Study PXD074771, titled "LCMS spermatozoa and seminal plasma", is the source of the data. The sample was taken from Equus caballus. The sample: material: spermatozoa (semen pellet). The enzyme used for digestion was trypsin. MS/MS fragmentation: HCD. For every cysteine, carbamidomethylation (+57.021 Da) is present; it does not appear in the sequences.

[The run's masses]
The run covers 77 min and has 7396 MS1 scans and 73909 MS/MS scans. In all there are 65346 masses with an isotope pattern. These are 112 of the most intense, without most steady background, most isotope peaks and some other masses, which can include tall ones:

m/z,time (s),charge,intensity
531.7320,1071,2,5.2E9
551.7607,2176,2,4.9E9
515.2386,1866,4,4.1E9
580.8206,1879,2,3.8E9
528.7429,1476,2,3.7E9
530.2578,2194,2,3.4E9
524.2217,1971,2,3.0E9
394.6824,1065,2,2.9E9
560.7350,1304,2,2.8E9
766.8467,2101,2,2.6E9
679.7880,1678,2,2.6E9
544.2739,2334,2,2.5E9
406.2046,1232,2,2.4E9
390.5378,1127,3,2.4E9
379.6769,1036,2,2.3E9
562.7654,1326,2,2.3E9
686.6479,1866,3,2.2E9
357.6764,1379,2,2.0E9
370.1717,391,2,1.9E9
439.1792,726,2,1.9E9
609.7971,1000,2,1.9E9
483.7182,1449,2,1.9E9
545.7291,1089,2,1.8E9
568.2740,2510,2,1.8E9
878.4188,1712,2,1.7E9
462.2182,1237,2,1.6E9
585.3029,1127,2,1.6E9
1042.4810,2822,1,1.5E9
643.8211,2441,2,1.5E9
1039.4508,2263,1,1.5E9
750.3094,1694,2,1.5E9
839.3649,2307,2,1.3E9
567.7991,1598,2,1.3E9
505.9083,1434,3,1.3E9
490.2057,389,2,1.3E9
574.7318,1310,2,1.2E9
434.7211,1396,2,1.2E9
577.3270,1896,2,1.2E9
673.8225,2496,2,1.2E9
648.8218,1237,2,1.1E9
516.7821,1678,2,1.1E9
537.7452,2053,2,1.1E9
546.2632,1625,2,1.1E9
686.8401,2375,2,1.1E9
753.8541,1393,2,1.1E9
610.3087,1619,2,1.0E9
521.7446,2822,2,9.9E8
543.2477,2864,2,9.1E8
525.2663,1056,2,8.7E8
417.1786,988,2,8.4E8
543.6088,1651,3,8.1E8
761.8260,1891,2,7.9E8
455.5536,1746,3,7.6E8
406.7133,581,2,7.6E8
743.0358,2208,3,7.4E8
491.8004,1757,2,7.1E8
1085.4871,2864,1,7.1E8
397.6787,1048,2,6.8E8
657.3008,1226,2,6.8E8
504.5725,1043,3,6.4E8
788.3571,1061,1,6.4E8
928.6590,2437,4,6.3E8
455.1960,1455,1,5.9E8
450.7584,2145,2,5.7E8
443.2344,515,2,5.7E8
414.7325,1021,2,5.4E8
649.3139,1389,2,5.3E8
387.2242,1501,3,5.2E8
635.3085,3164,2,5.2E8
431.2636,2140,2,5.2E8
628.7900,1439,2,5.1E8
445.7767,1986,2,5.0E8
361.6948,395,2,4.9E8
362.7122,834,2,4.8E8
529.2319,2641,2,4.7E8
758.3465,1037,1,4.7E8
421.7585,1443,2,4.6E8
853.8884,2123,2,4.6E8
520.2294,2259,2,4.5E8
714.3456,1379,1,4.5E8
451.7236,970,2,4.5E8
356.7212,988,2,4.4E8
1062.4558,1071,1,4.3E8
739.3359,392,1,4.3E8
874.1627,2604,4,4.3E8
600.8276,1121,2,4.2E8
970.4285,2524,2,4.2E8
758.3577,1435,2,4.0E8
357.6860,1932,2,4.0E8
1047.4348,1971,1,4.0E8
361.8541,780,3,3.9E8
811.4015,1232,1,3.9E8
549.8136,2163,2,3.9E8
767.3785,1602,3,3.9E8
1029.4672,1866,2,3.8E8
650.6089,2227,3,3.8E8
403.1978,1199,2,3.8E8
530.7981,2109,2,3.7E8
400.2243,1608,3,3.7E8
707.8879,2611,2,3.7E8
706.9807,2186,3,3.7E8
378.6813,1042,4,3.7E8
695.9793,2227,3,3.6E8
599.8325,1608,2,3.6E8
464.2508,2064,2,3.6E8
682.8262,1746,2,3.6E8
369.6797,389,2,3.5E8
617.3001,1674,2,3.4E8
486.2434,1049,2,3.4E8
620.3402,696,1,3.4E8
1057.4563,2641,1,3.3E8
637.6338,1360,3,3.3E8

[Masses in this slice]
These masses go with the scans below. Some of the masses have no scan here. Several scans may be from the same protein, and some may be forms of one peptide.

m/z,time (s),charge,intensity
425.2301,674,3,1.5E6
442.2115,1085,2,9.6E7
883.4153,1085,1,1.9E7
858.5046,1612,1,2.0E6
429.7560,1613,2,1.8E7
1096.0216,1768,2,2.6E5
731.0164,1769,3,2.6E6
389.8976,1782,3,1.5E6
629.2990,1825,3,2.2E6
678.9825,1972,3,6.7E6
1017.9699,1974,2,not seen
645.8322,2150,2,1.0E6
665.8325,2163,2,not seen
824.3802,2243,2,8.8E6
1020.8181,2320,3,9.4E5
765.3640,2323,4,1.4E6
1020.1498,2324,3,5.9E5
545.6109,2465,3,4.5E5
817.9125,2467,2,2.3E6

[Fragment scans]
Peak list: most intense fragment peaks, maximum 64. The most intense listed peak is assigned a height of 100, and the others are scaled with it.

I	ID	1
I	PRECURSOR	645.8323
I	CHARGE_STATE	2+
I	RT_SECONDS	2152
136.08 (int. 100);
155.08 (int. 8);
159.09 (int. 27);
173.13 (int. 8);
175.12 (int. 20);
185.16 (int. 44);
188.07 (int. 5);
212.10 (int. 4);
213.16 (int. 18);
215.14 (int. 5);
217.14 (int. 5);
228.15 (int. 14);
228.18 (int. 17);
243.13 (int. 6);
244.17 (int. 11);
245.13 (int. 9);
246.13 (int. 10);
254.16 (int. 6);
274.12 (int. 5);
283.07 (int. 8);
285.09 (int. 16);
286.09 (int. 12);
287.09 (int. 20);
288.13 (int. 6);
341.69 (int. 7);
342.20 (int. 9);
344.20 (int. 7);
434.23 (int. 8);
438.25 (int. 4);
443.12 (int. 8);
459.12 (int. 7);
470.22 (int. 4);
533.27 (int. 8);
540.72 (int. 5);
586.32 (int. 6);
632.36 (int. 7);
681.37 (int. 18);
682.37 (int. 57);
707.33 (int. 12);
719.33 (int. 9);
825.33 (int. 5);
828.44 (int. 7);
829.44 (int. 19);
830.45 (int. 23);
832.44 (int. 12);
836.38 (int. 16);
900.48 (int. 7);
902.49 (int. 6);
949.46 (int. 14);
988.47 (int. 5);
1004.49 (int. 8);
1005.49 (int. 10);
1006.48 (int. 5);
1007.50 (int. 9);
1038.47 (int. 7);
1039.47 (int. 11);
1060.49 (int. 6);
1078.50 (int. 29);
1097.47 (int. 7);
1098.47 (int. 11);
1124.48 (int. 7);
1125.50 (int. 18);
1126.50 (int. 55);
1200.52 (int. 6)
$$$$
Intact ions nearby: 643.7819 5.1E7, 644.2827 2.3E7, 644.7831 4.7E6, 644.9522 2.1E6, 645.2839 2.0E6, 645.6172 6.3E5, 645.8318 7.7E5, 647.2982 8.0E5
Peptide: VIELESWTEGK
Confidence: 0.99
Competing matches: n/a
Source protein: Ethylmalonyl-CoA decarboxylase (ECHDC1, A0A3Q2ICQ1)
Peak identities:
imm W: 159.09
a2: 185.16
b2: 213.16
y4: 434.23
y6: 707.33
y7: 836.38
y8: 949.46
y9-18: 1060.49
y9: 1078.50

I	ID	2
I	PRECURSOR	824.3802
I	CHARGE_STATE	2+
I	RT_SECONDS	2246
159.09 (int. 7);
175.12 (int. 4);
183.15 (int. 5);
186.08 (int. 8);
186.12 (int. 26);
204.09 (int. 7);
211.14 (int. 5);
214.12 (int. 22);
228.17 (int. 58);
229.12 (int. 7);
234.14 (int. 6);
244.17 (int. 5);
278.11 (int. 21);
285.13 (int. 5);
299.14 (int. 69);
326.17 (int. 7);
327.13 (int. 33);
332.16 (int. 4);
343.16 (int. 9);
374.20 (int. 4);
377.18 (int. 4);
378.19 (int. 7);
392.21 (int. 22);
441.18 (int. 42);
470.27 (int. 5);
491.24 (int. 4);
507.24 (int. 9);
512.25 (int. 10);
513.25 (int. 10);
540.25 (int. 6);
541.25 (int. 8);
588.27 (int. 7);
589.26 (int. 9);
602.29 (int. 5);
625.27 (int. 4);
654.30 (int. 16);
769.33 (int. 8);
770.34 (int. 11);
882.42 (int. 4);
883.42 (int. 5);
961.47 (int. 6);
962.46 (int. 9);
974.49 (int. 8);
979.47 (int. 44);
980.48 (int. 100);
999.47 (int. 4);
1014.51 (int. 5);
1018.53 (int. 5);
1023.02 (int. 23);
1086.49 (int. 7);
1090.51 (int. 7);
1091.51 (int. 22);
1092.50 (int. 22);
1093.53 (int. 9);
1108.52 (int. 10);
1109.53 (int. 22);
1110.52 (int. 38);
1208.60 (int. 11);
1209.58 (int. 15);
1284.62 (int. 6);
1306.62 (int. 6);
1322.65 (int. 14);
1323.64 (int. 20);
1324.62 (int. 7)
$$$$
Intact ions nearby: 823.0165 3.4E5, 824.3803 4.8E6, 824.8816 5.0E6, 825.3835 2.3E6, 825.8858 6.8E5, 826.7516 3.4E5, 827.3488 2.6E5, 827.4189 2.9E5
Peptide: YYNVEPLDFDGTSK
Confidence: 0.99
Competing matches: n/a
Source protein: Beta-hexosaminidase (HEXB, F6VE62)
Peak identities:
y2: 234.14
a2: 299.14
b2: 327.13
internal-NVE: 343.16
y4-18: 374.20
internal-YNV: 377.18
y4: 392.21
b3: 441.18
y5: 507.24
a4: 512.25
b4: 540.25
internal-PLDFD: 588.27
y6: 654.30
y7: 769.33
y8: 882.42
y9-18: 961.47
y9-17: 962.46
y9: 979.47
y10-18: 1090.51
y10-17: 1091.51
y10: 1108.52

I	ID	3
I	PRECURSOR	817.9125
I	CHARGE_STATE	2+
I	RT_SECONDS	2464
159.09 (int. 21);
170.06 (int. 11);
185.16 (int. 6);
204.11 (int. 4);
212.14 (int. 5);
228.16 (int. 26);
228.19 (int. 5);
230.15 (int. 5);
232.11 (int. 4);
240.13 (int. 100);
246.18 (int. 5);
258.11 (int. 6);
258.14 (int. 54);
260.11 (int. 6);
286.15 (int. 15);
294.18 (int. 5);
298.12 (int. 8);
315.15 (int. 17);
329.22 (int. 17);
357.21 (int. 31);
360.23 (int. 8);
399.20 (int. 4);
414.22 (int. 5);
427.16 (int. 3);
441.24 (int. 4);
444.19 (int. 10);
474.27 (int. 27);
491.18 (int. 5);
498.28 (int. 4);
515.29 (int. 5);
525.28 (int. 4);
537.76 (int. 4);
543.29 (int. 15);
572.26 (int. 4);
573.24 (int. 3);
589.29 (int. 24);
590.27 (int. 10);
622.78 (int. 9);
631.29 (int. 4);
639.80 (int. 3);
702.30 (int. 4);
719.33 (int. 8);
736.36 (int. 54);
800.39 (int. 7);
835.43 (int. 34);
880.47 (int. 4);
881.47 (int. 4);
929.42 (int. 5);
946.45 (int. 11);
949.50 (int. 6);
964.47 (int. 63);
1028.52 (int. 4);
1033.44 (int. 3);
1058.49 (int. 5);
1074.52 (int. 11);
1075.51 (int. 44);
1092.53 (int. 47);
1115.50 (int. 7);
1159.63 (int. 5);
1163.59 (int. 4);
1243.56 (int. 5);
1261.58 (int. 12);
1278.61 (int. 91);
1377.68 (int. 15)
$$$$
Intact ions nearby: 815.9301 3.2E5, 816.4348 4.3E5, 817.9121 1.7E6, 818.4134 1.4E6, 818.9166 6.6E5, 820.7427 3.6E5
Peptide: GSIVWQEVFDNNVK
Confidence: 0.99
Competing matches: n/a
Source protein: Beta-hexosaminidase (HEXB, F6VE62)
Peak identities:
imm W: 159.09
a3: 230.15
b3-18: 240.13
y2: 246.18
internal-QE: 258.11
b3: 258.14
internal-VW: 286.15
internal-WQ: 315.15
a4: 329.22
b4: 357.21
y3: 360.23
internal-VWQ: 414.22
internal-WQE: 444.19
y4: 474.27
a5: 515.29
b5-18: 525.28
y9-18^2: 537.76
b5: 543.29
y5-17: 572.26
y5: 589.29
y10-17^2: 631.29
y10^2: 639.80
y6: 736.36
b7: 800.39
y7: 835.43
y8-18: 946.45
y8: 964.47
b9-18: 1028.52
y9-18: 1074.52
y9-17: 1075.51
y9: 1092.53
y10-17: 1261.58
y10: 1278.61
y11: 1377.68

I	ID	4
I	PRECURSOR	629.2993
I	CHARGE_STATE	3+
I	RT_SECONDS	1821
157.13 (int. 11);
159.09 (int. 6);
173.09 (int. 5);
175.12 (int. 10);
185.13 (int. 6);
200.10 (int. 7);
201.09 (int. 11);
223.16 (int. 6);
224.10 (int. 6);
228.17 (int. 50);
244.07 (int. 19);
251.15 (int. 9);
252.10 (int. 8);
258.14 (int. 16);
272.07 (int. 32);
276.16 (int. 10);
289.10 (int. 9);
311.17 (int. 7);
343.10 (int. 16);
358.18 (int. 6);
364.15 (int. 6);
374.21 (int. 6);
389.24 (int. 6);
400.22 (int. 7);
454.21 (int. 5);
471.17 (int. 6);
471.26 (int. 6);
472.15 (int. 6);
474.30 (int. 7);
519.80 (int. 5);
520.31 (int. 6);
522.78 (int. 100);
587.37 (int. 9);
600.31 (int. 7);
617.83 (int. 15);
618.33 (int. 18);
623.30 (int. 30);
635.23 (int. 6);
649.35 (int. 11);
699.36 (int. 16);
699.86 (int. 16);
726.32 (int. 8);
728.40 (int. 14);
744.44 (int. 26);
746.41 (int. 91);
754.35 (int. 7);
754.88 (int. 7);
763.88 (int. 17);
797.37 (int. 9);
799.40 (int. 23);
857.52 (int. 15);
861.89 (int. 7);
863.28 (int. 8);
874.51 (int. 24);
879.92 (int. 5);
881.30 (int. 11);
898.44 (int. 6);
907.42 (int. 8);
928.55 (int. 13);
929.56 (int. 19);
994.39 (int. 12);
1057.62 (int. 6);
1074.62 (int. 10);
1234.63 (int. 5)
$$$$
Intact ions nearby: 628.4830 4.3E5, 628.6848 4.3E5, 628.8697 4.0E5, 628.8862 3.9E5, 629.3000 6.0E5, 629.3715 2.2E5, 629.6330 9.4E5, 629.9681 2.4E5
Peptide: QCAEYCSIKPPYLEK
Confidence: 0.99
Competing matches: n/a
Source protein: UPAR/Ly6 domain-containing protein (A0A9L0SQQ3)
Peak identities:
internal-AE-28: 173.09
internal-AE: 201.09
y2-18: 258.14
b2-17: 272.07
y2: 276.16
b2: 289.10
b3-17: 343.10
internal-PPY: 358.18
internal-AEY: 364.15
internal-PYL: 374.21
y3: 389.24
b4-18: 471.17
internal-PPYL: 471.26
b4-17: 472.15
internal-PPYLE: 600.31
y10^2: 617.83
precursor-18^3: 623.30
y5: 649.35
y11^2: 699.36
y11^2 iso1: 699.86
y6-18: 728.40
y6: 746.41
y12-18^2: 754.88
y12^2: 763.88
b13-17^2: 797.37
y13^2: 799.40
b14-17^2: 861.89
y7: 874.51
b7-18: 881.30
b8-18: 994.39
y9: 1074.62

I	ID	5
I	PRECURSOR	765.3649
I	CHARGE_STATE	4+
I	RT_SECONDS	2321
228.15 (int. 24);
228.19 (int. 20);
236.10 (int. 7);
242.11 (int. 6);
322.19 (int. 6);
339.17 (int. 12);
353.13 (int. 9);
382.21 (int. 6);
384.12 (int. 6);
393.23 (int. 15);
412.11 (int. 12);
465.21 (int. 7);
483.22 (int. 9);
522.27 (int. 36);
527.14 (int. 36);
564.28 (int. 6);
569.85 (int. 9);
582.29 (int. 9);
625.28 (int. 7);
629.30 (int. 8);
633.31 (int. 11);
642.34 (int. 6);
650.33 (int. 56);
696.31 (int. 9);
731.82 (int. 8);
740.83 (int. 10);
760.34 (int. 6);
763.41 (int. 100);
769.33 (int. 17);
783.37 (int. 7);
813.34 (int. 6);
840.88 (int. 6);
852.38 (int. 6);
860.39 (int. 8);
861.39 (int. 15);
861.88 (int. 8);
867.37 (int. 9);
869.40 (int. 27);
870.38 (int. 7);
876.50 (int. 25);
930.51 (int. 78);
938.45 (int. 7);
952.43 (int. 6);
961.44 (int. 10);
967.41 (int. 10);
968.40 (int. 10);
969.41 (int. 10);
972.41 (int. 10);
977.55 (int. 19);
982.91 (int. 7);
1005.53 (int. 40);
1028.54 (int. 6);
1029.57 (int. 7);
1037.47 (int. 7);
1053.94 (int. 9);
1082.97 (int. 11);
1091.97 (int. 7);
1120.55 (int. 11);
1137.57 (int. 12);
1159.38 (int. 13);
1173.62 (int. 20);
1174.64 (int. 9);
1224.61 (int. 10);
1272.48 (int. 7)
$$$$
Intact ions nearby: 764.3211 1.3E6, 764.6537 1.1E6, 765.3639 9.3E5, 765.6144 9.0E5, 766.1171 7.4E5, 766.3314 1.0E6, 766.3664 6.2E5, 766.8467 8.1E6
Peptide: LSPENFHIGHDSSSTAGPSCTILQEAFR
Confidence: 0.90
Competing matches: n/a
Source protein: Beta-hexosaminidase (HEXB, F6VE62)
Peak identities:
internal-GPS: 242.11
y2: 322.19
y6^2: 382.21
y3: 393.23
y4: 522.27
internal-PENFH: 625.28
y5: 650.33
y6: 763.41
b16^2: 840.88
b17-18^2: 860.39
b17^2: 869.40
y7: 876.50
b19-18^2: 952.43
b19^2: 961.44
y8: 977.55
b21-18^2: 1082.97
b21^2: 1091.97
y9-17: 1120.55
y9: 1137.57
y10: 1224.61

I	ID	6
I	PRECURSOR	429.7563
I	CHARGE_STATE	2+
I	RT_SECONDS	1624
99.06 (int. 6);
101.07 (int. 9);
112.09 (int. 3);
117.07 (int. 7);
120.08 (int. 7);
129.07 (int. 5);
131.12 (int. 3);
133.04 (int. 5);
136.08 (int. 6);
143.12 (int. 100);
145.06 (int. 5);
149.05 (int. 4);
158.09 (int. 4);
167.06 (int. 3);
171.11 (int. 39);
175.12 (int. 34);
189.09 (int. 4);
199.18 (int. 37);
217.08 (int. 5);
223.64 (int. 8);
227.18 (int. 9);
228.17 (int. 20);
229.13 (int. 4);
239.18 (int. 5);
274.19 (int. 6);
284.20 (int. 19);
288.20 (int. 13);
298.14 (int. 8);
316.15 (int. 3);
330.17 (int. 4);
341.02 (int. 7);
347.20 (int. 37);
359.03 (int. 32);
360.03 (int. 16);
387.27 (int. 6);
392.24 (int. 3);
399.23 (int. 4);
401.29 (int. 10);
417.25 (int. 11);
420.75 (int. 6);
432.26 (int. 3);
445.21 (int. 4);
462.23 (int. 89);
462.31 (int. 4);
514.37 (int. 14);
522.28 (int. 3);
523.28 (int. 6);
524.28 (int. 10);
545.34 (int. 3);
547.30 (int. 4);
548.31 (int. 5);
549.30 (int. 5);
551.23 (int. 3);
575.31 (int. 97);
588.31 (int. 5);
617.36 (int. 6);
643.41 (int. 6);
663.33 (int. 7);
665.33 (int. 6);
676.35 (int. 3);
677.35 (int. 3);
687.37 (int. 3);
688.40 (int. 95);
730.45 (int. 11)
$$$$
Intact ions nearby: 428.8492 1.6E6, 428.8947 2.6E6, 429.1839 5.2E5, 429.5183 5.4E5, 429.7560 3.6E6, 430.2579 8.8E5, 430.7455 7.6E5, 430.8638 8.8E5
Peptide: GILIDTAR
Confidence: 0.99
Competing matches: n/a
Source protein: Beta-hexosaminidase (HEXB, F6VE62)
Peak identities:
imm R-17: 112.09
a2: 143.12
y1-17: 158.09
b2: 171.11
y1: 175.12
internal-DT-28: 189.09
internal-IL-28: 199.18
internal-DT: 217.08
internal-IL: 227.18
b3: 284.20
y3: 347.20
y7-18^2: 392.24
precursor-18^2: 420.75
y4-17: 445.21
y4: 462.23
y5: 575.31
y6: 688.40

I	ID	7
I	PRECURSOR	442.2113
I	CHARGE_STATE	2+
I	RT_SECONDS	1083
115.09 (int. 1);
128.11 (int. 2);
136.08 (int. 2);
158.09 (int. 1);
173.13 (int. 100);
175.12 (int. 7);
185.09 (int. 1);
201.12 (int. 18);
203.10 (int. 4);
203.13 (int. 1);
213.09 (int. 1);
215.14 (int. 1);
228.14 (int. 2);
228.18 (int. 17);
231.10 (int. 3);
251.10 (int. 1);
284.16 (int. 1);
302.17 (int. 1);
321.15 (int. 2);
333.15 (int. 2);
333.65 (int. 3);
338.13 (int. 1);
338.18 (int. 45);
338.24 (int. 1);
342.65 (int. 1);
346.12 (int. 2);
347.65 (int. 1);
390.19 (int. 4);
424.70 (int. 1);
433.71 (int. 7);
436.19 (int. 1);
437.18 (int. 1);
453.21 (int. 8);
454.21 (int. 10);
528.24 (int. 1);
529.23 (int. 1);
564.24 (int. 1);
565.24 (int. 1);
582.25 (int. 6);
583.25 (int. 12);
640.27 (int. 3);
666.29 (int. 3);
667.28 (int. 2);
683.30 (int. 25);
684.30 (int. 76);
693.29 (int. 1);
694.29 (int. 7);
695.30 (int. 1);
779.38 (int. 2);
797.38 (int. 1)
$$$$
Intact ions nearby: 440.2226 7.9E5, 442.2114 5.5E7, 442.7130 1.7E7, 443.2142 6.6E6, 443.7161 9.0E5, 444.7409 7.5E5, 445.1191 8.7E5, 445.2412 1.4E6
Peptide: SLTEDYR
Confidence: 0.99
Competing matches: n/a
Source protein: Fibronectin type-II domain-containing protein (A0A3Q2HEG1)
Peak identities:
imm Y: 136.08
y1-17: 158.09
a2: 173.13
y1: 175.12
b2: 201.12
internal-TE-28: 203.10
internal-TE-18: 213.09
internal-LT: 215.14
internal-TE: 231.10
b3-18: 284.16
b3: 302.17
y2-17: 321.15
y5-18^2: 333.15
y2: 338.18
internal-TED: 346.12
y3: 453.21
y4-18: 564.24
y4: 582.25
y5: 683.30

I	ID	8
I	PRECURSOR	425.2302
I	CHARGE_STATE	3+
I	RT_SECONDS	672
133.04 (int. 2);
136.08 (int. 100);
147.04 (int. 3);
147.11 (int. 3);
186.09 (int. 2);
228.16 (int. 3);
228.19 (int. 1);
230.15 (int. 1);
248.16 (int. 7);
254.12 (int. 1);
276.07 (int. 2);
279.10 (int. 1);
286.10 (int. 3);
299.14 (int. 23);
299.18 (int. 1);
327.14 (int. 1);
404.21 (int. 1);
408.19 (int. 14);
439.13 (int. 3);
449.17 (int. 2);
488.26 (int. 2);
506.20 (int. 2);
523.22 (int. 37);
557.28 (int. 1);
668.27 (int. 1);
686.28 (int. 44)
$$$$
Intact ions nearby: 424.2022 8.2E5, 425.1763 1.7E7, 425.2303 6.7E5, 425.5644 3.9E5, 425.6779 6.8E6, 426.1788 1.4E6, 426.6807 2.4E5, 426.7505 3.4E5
Peptide: GQIPAHLHGSTR
Confidence: 0.80
Competing matches: n/a
Source protein: apyrase (ENTPD3, F6RBQ4), if the peptide is right
Peak identities:
b2: 186.09
y7^2: 404.21
y9^2: 488.26
y5: 557.28

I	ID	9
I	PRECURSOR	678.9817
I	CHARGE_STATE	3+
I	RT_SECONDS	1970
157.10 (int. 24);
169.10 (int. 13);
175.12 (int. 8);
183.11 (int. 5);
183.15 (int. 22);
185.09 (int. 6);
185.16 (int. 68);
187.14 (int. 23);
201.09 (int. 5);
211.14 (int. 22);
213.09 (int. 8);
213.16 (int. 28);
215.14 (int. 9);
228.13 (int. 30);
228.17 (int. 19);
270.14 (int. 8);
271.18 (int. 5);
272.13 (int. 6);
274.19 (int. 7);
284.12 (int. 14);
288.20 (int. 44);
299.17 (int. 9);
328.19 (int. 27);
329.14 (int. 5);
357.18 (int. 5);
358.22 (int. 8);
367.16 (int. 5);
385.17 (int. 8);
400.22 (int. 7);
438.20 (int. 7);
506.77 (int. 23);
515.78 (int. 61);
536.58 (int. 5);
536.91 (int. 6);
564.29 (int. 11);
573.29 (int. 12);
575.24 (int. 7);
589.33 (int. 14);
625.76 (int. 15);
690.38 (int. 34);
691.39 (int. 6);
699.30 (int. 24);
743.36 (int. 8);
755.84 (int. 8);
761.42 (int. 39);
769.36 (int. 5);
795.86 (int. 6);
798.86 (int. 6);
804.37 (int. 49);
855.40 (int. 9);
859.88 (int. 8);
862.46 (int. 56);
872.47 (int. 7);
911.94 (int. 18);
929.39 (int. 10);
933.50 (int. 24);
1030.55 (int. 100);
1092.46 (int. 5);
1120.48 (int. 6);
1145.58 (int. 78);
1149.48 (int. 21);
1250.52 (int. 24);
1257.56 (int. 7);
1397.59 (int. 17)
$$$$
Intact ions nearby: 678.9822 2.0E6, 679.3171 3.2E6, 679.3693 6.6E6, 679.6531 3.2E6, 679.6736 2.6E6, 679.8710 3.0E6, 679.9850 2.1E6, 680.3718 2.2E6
Peptide: GVAAEPLFTGYCNHEDRV
Confidence: 0.99
Competing matches: n/a
Source protein: Beta-hexosaminidase (HEXB, F6VE62)
Peak identities:
b2: 157.10
b3: 228.13
a4: 271.18
internal-AAE: 272.13
y2: 274.19
b4: 299.17
internal-PLF: 358.22
y9^2: 575.24
y10^2: 625.76
y11^2: 699.30
y12^2: 755.84
y6: 769.36
y13-17^2: 795.86
y13^2: 804.37
y14-18^2: 859.88
y7: 929.39
y8: 1092.46
y9: 1149.48
y10: 1250.52
y11: 1397.59
Another precursor seems to contribute: VIDPATATSVDLR/2 at m/z 679.37, with y1 175.12, b2 213.16, y2 288.20, b3 328.19, y5 589.33, y6 690.38, y7 761.42, y8 862.46, y9 933.50, y10 1030.55, y11 1145.58

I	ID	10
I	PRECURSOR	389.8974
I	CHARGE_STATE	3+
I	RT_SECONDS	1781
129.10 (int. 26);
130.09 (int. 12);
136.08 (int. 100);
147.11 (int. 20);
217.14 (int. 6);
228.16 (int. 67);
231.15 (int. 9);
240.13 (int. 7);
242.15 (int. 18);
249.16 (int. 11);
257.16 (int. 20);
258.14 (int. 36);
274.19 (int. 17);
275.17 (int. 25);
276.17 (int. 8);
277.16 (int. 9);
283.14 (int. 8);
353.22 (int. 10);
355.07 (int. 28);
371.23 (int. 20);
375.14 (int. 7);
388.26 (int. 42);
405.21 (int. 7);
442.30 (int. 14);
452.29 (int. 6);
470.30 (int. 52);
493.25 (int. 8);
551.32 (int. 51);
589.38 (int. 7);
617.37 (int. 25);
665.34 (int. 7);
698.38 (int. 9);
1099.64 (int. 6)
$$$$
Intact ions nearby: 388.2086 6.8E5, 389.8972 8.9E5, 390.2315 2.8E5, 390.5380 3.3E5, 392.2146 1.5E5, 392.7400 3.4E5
Peptide: KLEVFYIQK
Confidence: 0.99
Competing matches: n/a
Source protein: Beta-hexosaminidase (HEXB, F6VE62)
Peak identities:
y1-18: 129.10
y1-17: 130.09
imm Y: 136.08
y1: 147.11
internal-IQ: 242.15
internal-YI-28: 249.16
y2-18: 257.16
y2-17: 258.14
y2: 275.17
y4^2: 276.17
internal-YI: 277.16
b3-18: 353.22
b3: 371.23
y3: 388.26
a4: 442.30
b4-18: 452.29
b4: 470.30
y4: 551.32
b5: 617.37
y5: 698.38

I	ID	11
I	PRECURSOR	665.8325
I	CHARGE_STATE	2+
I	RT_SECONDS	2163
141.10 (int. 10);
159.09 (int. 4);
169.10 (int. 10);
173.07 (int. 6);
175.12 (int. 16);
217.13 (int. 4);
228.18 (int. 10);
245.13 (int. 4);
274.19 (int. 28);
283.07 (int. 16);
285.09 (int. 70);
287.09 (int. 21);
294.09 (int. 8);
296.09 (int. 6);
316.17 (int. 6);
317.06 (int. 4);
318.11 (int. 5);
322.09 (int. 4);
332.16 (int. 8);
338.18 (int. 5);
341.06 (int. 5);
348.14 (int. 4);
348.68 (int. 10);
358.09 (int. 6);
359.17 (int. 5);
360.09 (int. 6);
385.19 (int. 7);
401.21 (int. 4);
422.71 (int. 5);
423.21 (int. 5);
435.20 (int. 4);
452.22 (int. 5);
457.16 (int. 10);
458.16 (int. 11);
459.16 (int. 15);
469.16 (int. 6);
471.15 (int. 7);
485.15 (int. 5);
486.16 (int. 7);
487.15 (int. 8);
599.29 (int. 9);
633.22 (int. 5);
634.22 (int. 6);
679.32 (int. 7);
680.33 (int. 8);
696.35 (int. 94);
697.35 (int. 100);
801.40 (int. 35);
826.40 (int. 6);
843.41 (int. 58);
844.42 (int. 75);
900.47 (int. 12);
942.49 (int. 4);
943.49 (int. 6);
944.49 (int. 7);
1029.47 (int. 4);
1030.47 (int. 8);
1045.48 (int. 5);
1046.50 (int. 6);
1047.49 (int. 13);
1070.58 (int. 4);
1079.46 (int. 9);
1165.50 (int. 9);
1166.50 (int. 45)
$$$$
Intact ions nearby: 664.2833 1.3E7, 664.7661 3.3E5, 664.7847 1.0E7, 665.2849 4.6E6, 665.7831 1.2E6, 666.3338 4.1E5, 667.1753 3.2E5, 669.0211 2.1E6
Peptide: EMGIVPSWGGAAR
Confidence: 0.90
Competing matches: n/a
Source protein: Ethylmalonyl-CoA decarboxylase (ECHDC1, A0A3Q2ICQ1)
Peak identities:
imm W: 159.09
y1: 175.12
b3: 318.11
y8^2: 401.21
b7-18: 696.35
y8: 801.40
y9: 900.47
y11: 1070.58

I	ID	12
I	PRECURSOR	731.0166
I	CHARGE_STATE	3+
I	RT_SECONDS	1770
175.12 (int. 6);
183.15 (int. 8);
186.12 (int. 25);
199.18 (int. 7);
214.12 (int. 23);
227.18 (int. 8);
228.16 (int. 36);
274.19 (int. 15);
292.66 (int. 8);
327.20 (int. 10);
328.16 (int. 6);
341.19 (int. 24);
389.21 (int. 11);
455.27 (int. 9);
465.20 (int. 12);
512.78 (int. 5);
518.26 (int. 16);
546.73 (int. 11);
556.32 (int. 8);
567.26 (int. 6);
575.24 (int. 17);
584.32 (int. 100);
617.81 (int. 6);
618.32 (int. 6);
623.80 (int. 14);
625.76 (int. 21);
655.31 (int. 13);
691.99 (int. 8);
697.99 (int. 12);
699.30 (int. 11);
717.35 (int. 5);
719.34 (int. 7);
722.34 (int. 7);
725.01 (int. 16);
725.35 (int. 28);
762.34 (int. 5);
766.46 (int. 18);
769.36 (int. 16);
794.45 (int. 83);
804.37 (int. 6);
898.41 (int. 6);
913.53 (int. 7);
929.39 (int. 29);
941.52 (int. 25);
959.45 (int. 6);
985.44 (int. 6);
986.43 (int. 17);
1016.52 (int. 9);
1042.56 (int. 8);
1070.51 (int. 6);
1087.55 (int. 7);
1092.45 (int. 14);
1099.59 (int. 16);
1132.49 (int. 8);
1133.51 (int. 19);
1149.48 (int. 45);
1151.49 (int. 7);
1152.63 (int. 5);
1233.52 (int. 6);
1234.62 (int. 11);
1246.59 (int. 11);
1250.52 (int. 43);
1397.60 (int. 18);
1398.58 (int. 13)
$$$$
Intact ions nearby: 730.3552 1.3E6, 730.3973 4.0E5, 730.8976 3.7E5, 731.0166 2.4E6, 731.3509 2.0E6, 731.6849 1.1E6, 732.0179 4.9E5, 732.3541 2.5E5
Against scan 9, this peptide measures about 156.10 Da heavier. Shared peaks include that scan's y8, y9, y9^2, y10, y10^2, y11, y11^2 and y13^2. Shifted by that mass: that scan's b4 to 455.27 (b5 here).
Peptide: RGVAAEPLFTGYCNHEDRV
Confidence: 0.99
Competing matches: n/a
Source protein: Beta-hexosaminidase (HEXB, F6VE62)
Peak identities:
y2: 274.19
b6^2: 292.66
y5^2: 328.16
b7^2: 341.19
y3: 389.21
b5: 455.27
y7^2: 465.20
b10-18^2: 512.78
y4: 518.26
y8^2: 546.73
a6: 556.32
y9^2: 575.24
b6: 584.32
y10^2: 625.76
y5: 655.31
y11^2: 699.30
precursor-18^3: 725.01
precursor-17^3: 725.35
a8: 766.46
y6: 769.36
b8: 794.45
y13^2: 804.37
a9: 913.53
y7: 929.39
b9: 941.52
b10: 1042.56
y8: 1092.45
b11: 1099.59
y9: 1149.48
y10: 1250.52
y11: 1397.60

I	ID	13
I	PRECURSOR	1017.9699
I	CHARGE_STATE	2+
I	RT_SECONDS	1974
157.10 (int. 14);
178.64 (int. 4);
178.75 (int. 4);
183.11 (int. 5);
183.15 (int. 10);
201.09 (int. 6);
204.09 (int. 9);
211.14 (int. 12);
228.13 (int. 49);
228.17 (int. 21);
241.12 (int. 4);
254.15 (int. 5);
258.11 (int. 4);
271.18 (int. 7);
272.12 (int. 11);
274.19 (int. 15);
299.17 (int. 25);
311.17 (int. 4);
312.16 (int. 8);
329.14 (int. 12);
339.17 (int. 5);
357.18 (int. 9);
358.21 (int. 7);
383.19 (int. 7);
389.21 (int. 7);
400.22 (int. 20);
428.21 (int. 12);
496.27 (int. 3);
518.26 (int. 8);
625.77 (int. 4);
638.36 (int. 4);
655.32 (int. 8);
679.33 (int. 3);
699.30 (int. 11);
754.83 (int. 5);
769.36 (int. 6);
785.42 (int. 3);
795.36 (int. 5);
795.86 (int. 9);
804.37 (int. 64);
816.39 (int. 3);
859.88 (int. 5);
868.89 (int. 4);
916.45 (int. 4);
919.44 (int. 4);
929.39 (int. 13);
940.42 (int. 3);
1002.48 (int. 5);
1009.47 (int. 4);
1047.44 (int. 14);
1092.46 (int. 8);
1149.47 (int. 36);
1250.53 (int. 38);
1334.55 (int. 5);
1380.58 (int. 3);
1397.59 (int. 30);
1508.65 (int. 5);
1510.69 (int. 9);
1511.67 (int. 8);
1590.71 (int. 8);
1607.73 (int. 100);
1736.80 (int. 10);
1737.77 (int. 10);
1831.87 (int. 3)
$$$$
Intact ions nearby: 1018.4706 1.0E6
The same neutral mass as scan 9, in a different charge state and at about the same time. Shared peaks include that scan's y7, y8, y9, y10, y10^2, y11, y11^2 and y13^2.
Peptide: GVAAEPLFTGYCNHEDRV
Confidence: 0.99
Competing matches: n/a
Source protein: Beta-hexosaminidase (HEXB, F6VE62)
Peak identities:
b2: 157.10
internal-PL-28: 183.15
internal-AE: 201.09
internal-PL: 211.14
b3: 228.13
a4: 271.18
internal-AAE: 272.12
y2: 274.19
b4: 299.17
internal-PLF: 358.21
y3: 389.21
a5: 400.22
b5: 428.21
y4: 518.26
y10^2: 625.77
b7: 638.36
y5: 655.32
y11^2: 699.30
y6: 769.36
b8: 785.42
y13-18^2: 795.36
y13-17^2: 795.86
y13^2: 804.37
y14-18^2: 859.88
y14^2: 868.89
y7: 929.39
precursor-17^2: 1009.47
y8: 1092.46
y9: 1149.47
y10: 1250.53
y11-17: 1380.58
y11: 1397.59
y12: 1510.69
y13-17: 1590.71
y13: 1607.73

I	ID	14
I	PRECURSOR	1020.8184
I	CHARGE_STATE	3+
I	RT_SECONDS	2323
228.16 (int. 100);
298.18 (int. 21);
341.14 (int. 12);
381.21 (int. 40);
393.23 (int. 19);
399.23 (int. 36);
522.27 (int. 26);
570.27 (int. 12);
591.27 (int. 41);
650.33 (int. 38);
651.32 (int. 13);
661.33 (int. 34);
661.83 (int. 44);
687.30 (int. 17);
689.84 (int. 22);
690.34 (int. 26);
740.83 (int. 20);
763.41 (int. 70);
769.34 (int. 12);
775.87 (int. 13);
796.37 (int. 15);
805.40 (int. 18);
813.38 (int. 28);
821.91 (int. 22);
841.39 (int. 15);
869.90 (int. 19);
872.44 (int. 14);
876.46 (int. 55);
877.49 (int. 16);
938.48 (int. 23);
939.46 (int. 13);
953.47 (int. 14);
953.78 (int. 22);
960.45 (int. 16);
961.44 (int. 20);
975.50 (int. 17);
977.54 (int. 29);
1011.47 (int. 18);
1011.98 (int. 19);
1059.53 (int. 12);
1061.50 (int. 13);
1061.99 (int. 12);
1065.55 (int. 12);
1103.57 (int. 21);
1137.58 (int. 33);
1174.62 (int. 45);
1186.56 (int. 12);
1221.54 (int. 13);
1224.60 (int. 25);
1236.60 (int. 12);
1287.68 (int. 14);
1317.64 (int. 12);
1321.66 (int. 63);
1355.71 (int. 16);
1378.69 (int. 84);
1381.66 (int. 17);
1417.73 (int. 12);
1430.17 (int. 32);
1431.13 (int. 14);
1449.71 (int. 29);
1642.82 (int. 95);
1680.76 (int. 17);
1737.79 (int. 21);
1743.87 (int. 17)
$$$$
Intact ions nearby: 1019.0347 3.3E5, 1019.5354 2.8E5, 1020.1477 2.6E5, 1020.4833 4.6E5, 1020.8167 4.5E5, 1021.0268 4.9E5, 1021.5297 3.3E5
Peptide: LSPENFHIGHDSSSTAGPSCTILQEAFR at M+2
Confidence: 0.90
Competing matches: n/a
Source protein: Beta-hexosaminidase (HEXB, F6VE62)
Peak identities:
b3: 298.18
internal-PEN: 341.14
y3: 393.23
y4: 522.27
y5: 650.33
y11^2: 661.33
y11^2 iso1: 661.83
y12^2: 689.84
y12^2 iso1: 690.34
y6: 763.41
b15-18^2: 796.37
b8: 938.48
b19^2: 961.44
y8: 977.54
y9: 1137.58
y10: 1224.60
y11: 1321.66
y12: 1378.69
y13: 1449.71
b16: 1680.76
b17: 1737.79

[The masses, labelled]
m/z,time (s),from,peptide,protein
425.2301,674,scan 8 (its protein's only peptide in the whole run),GQIPAHLHGSTR (uncertain),"ENTPD3, if the peptide is right (rests on one peptide)"
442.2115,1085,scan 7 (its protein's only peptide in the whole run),SLTEDYR,Fibronectin type-II domain-containing protein (A0A3Q2HEG1) (rests on one peptide)
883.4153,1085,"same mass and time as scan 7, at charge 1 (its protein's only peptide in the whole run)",SLTEDYR,Fibronectin type-II domain-containing protein (A0A3Q2HEG1) (rests on one peptide)
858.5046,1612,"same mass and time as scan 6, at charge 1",GILIDTAR,HEXB
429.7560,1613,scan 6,GILIDTAR,HEXB
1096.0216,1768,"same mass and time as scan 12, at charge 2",RGVAAEPLFTGYCNHEDRV,HEXB
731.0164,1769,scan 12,RGVAAEPLFTGYCNHEDRV,HEXB
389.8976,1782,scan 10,KLEVFYIQK,HEXB
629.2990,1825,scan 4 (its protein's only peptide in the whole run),QCAEYCSIKPPYLEK,UPAR/Ly6 domain-containing protein (A0A9L0SQQ3) (rests on one peptide)
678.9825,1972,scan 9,GVAAEPLFTGYCNHEDRV,HEXB
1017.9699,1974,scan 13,GVAAEPLFTGYCNHEDRV,HEXB
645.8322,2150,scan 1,VIELESWTEGK,ECHDC1
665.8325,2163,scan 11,EMGIVPSWGGAAR,ECHDC1
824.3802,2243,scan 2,YYNVEPLDFDGTSK,HEXB
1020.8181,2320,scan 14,LSPENFHIGHDSSSTAGPSCTILQEAFR at M+2,HEXB
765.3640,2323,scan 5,LSPENFHIGHDSSSTAGPSCTILQEAFR,HEXB
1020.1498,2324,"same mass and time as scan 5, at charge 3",LSPENFHIGHDSSSTAGPSCTILQEAFR,HEXB
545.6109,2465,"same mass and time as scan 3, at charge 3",GSIVWQEVFDNNVK,HEXB
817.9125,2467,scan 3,GSIVWQEVFDNNVK,HEXB

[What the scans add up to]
- Scans 1 and 11: 2 peptides of Ethylmalonyl-CoA decarboxylase (ECHDC1, A0A3Q2ICQ1). These scans cover residues 139-149 and 235-247 of its 356 residues.
- Scans 2, 3, 5, 6, 9, 10, 12, 13 and 14: 7 peptides of Beta-hexosaminidase (HEXB, F6VE62). These scans cover residues 49-76, 185-192, 363-371, 382-395, 444-457 and 520-538 of its 538 residues.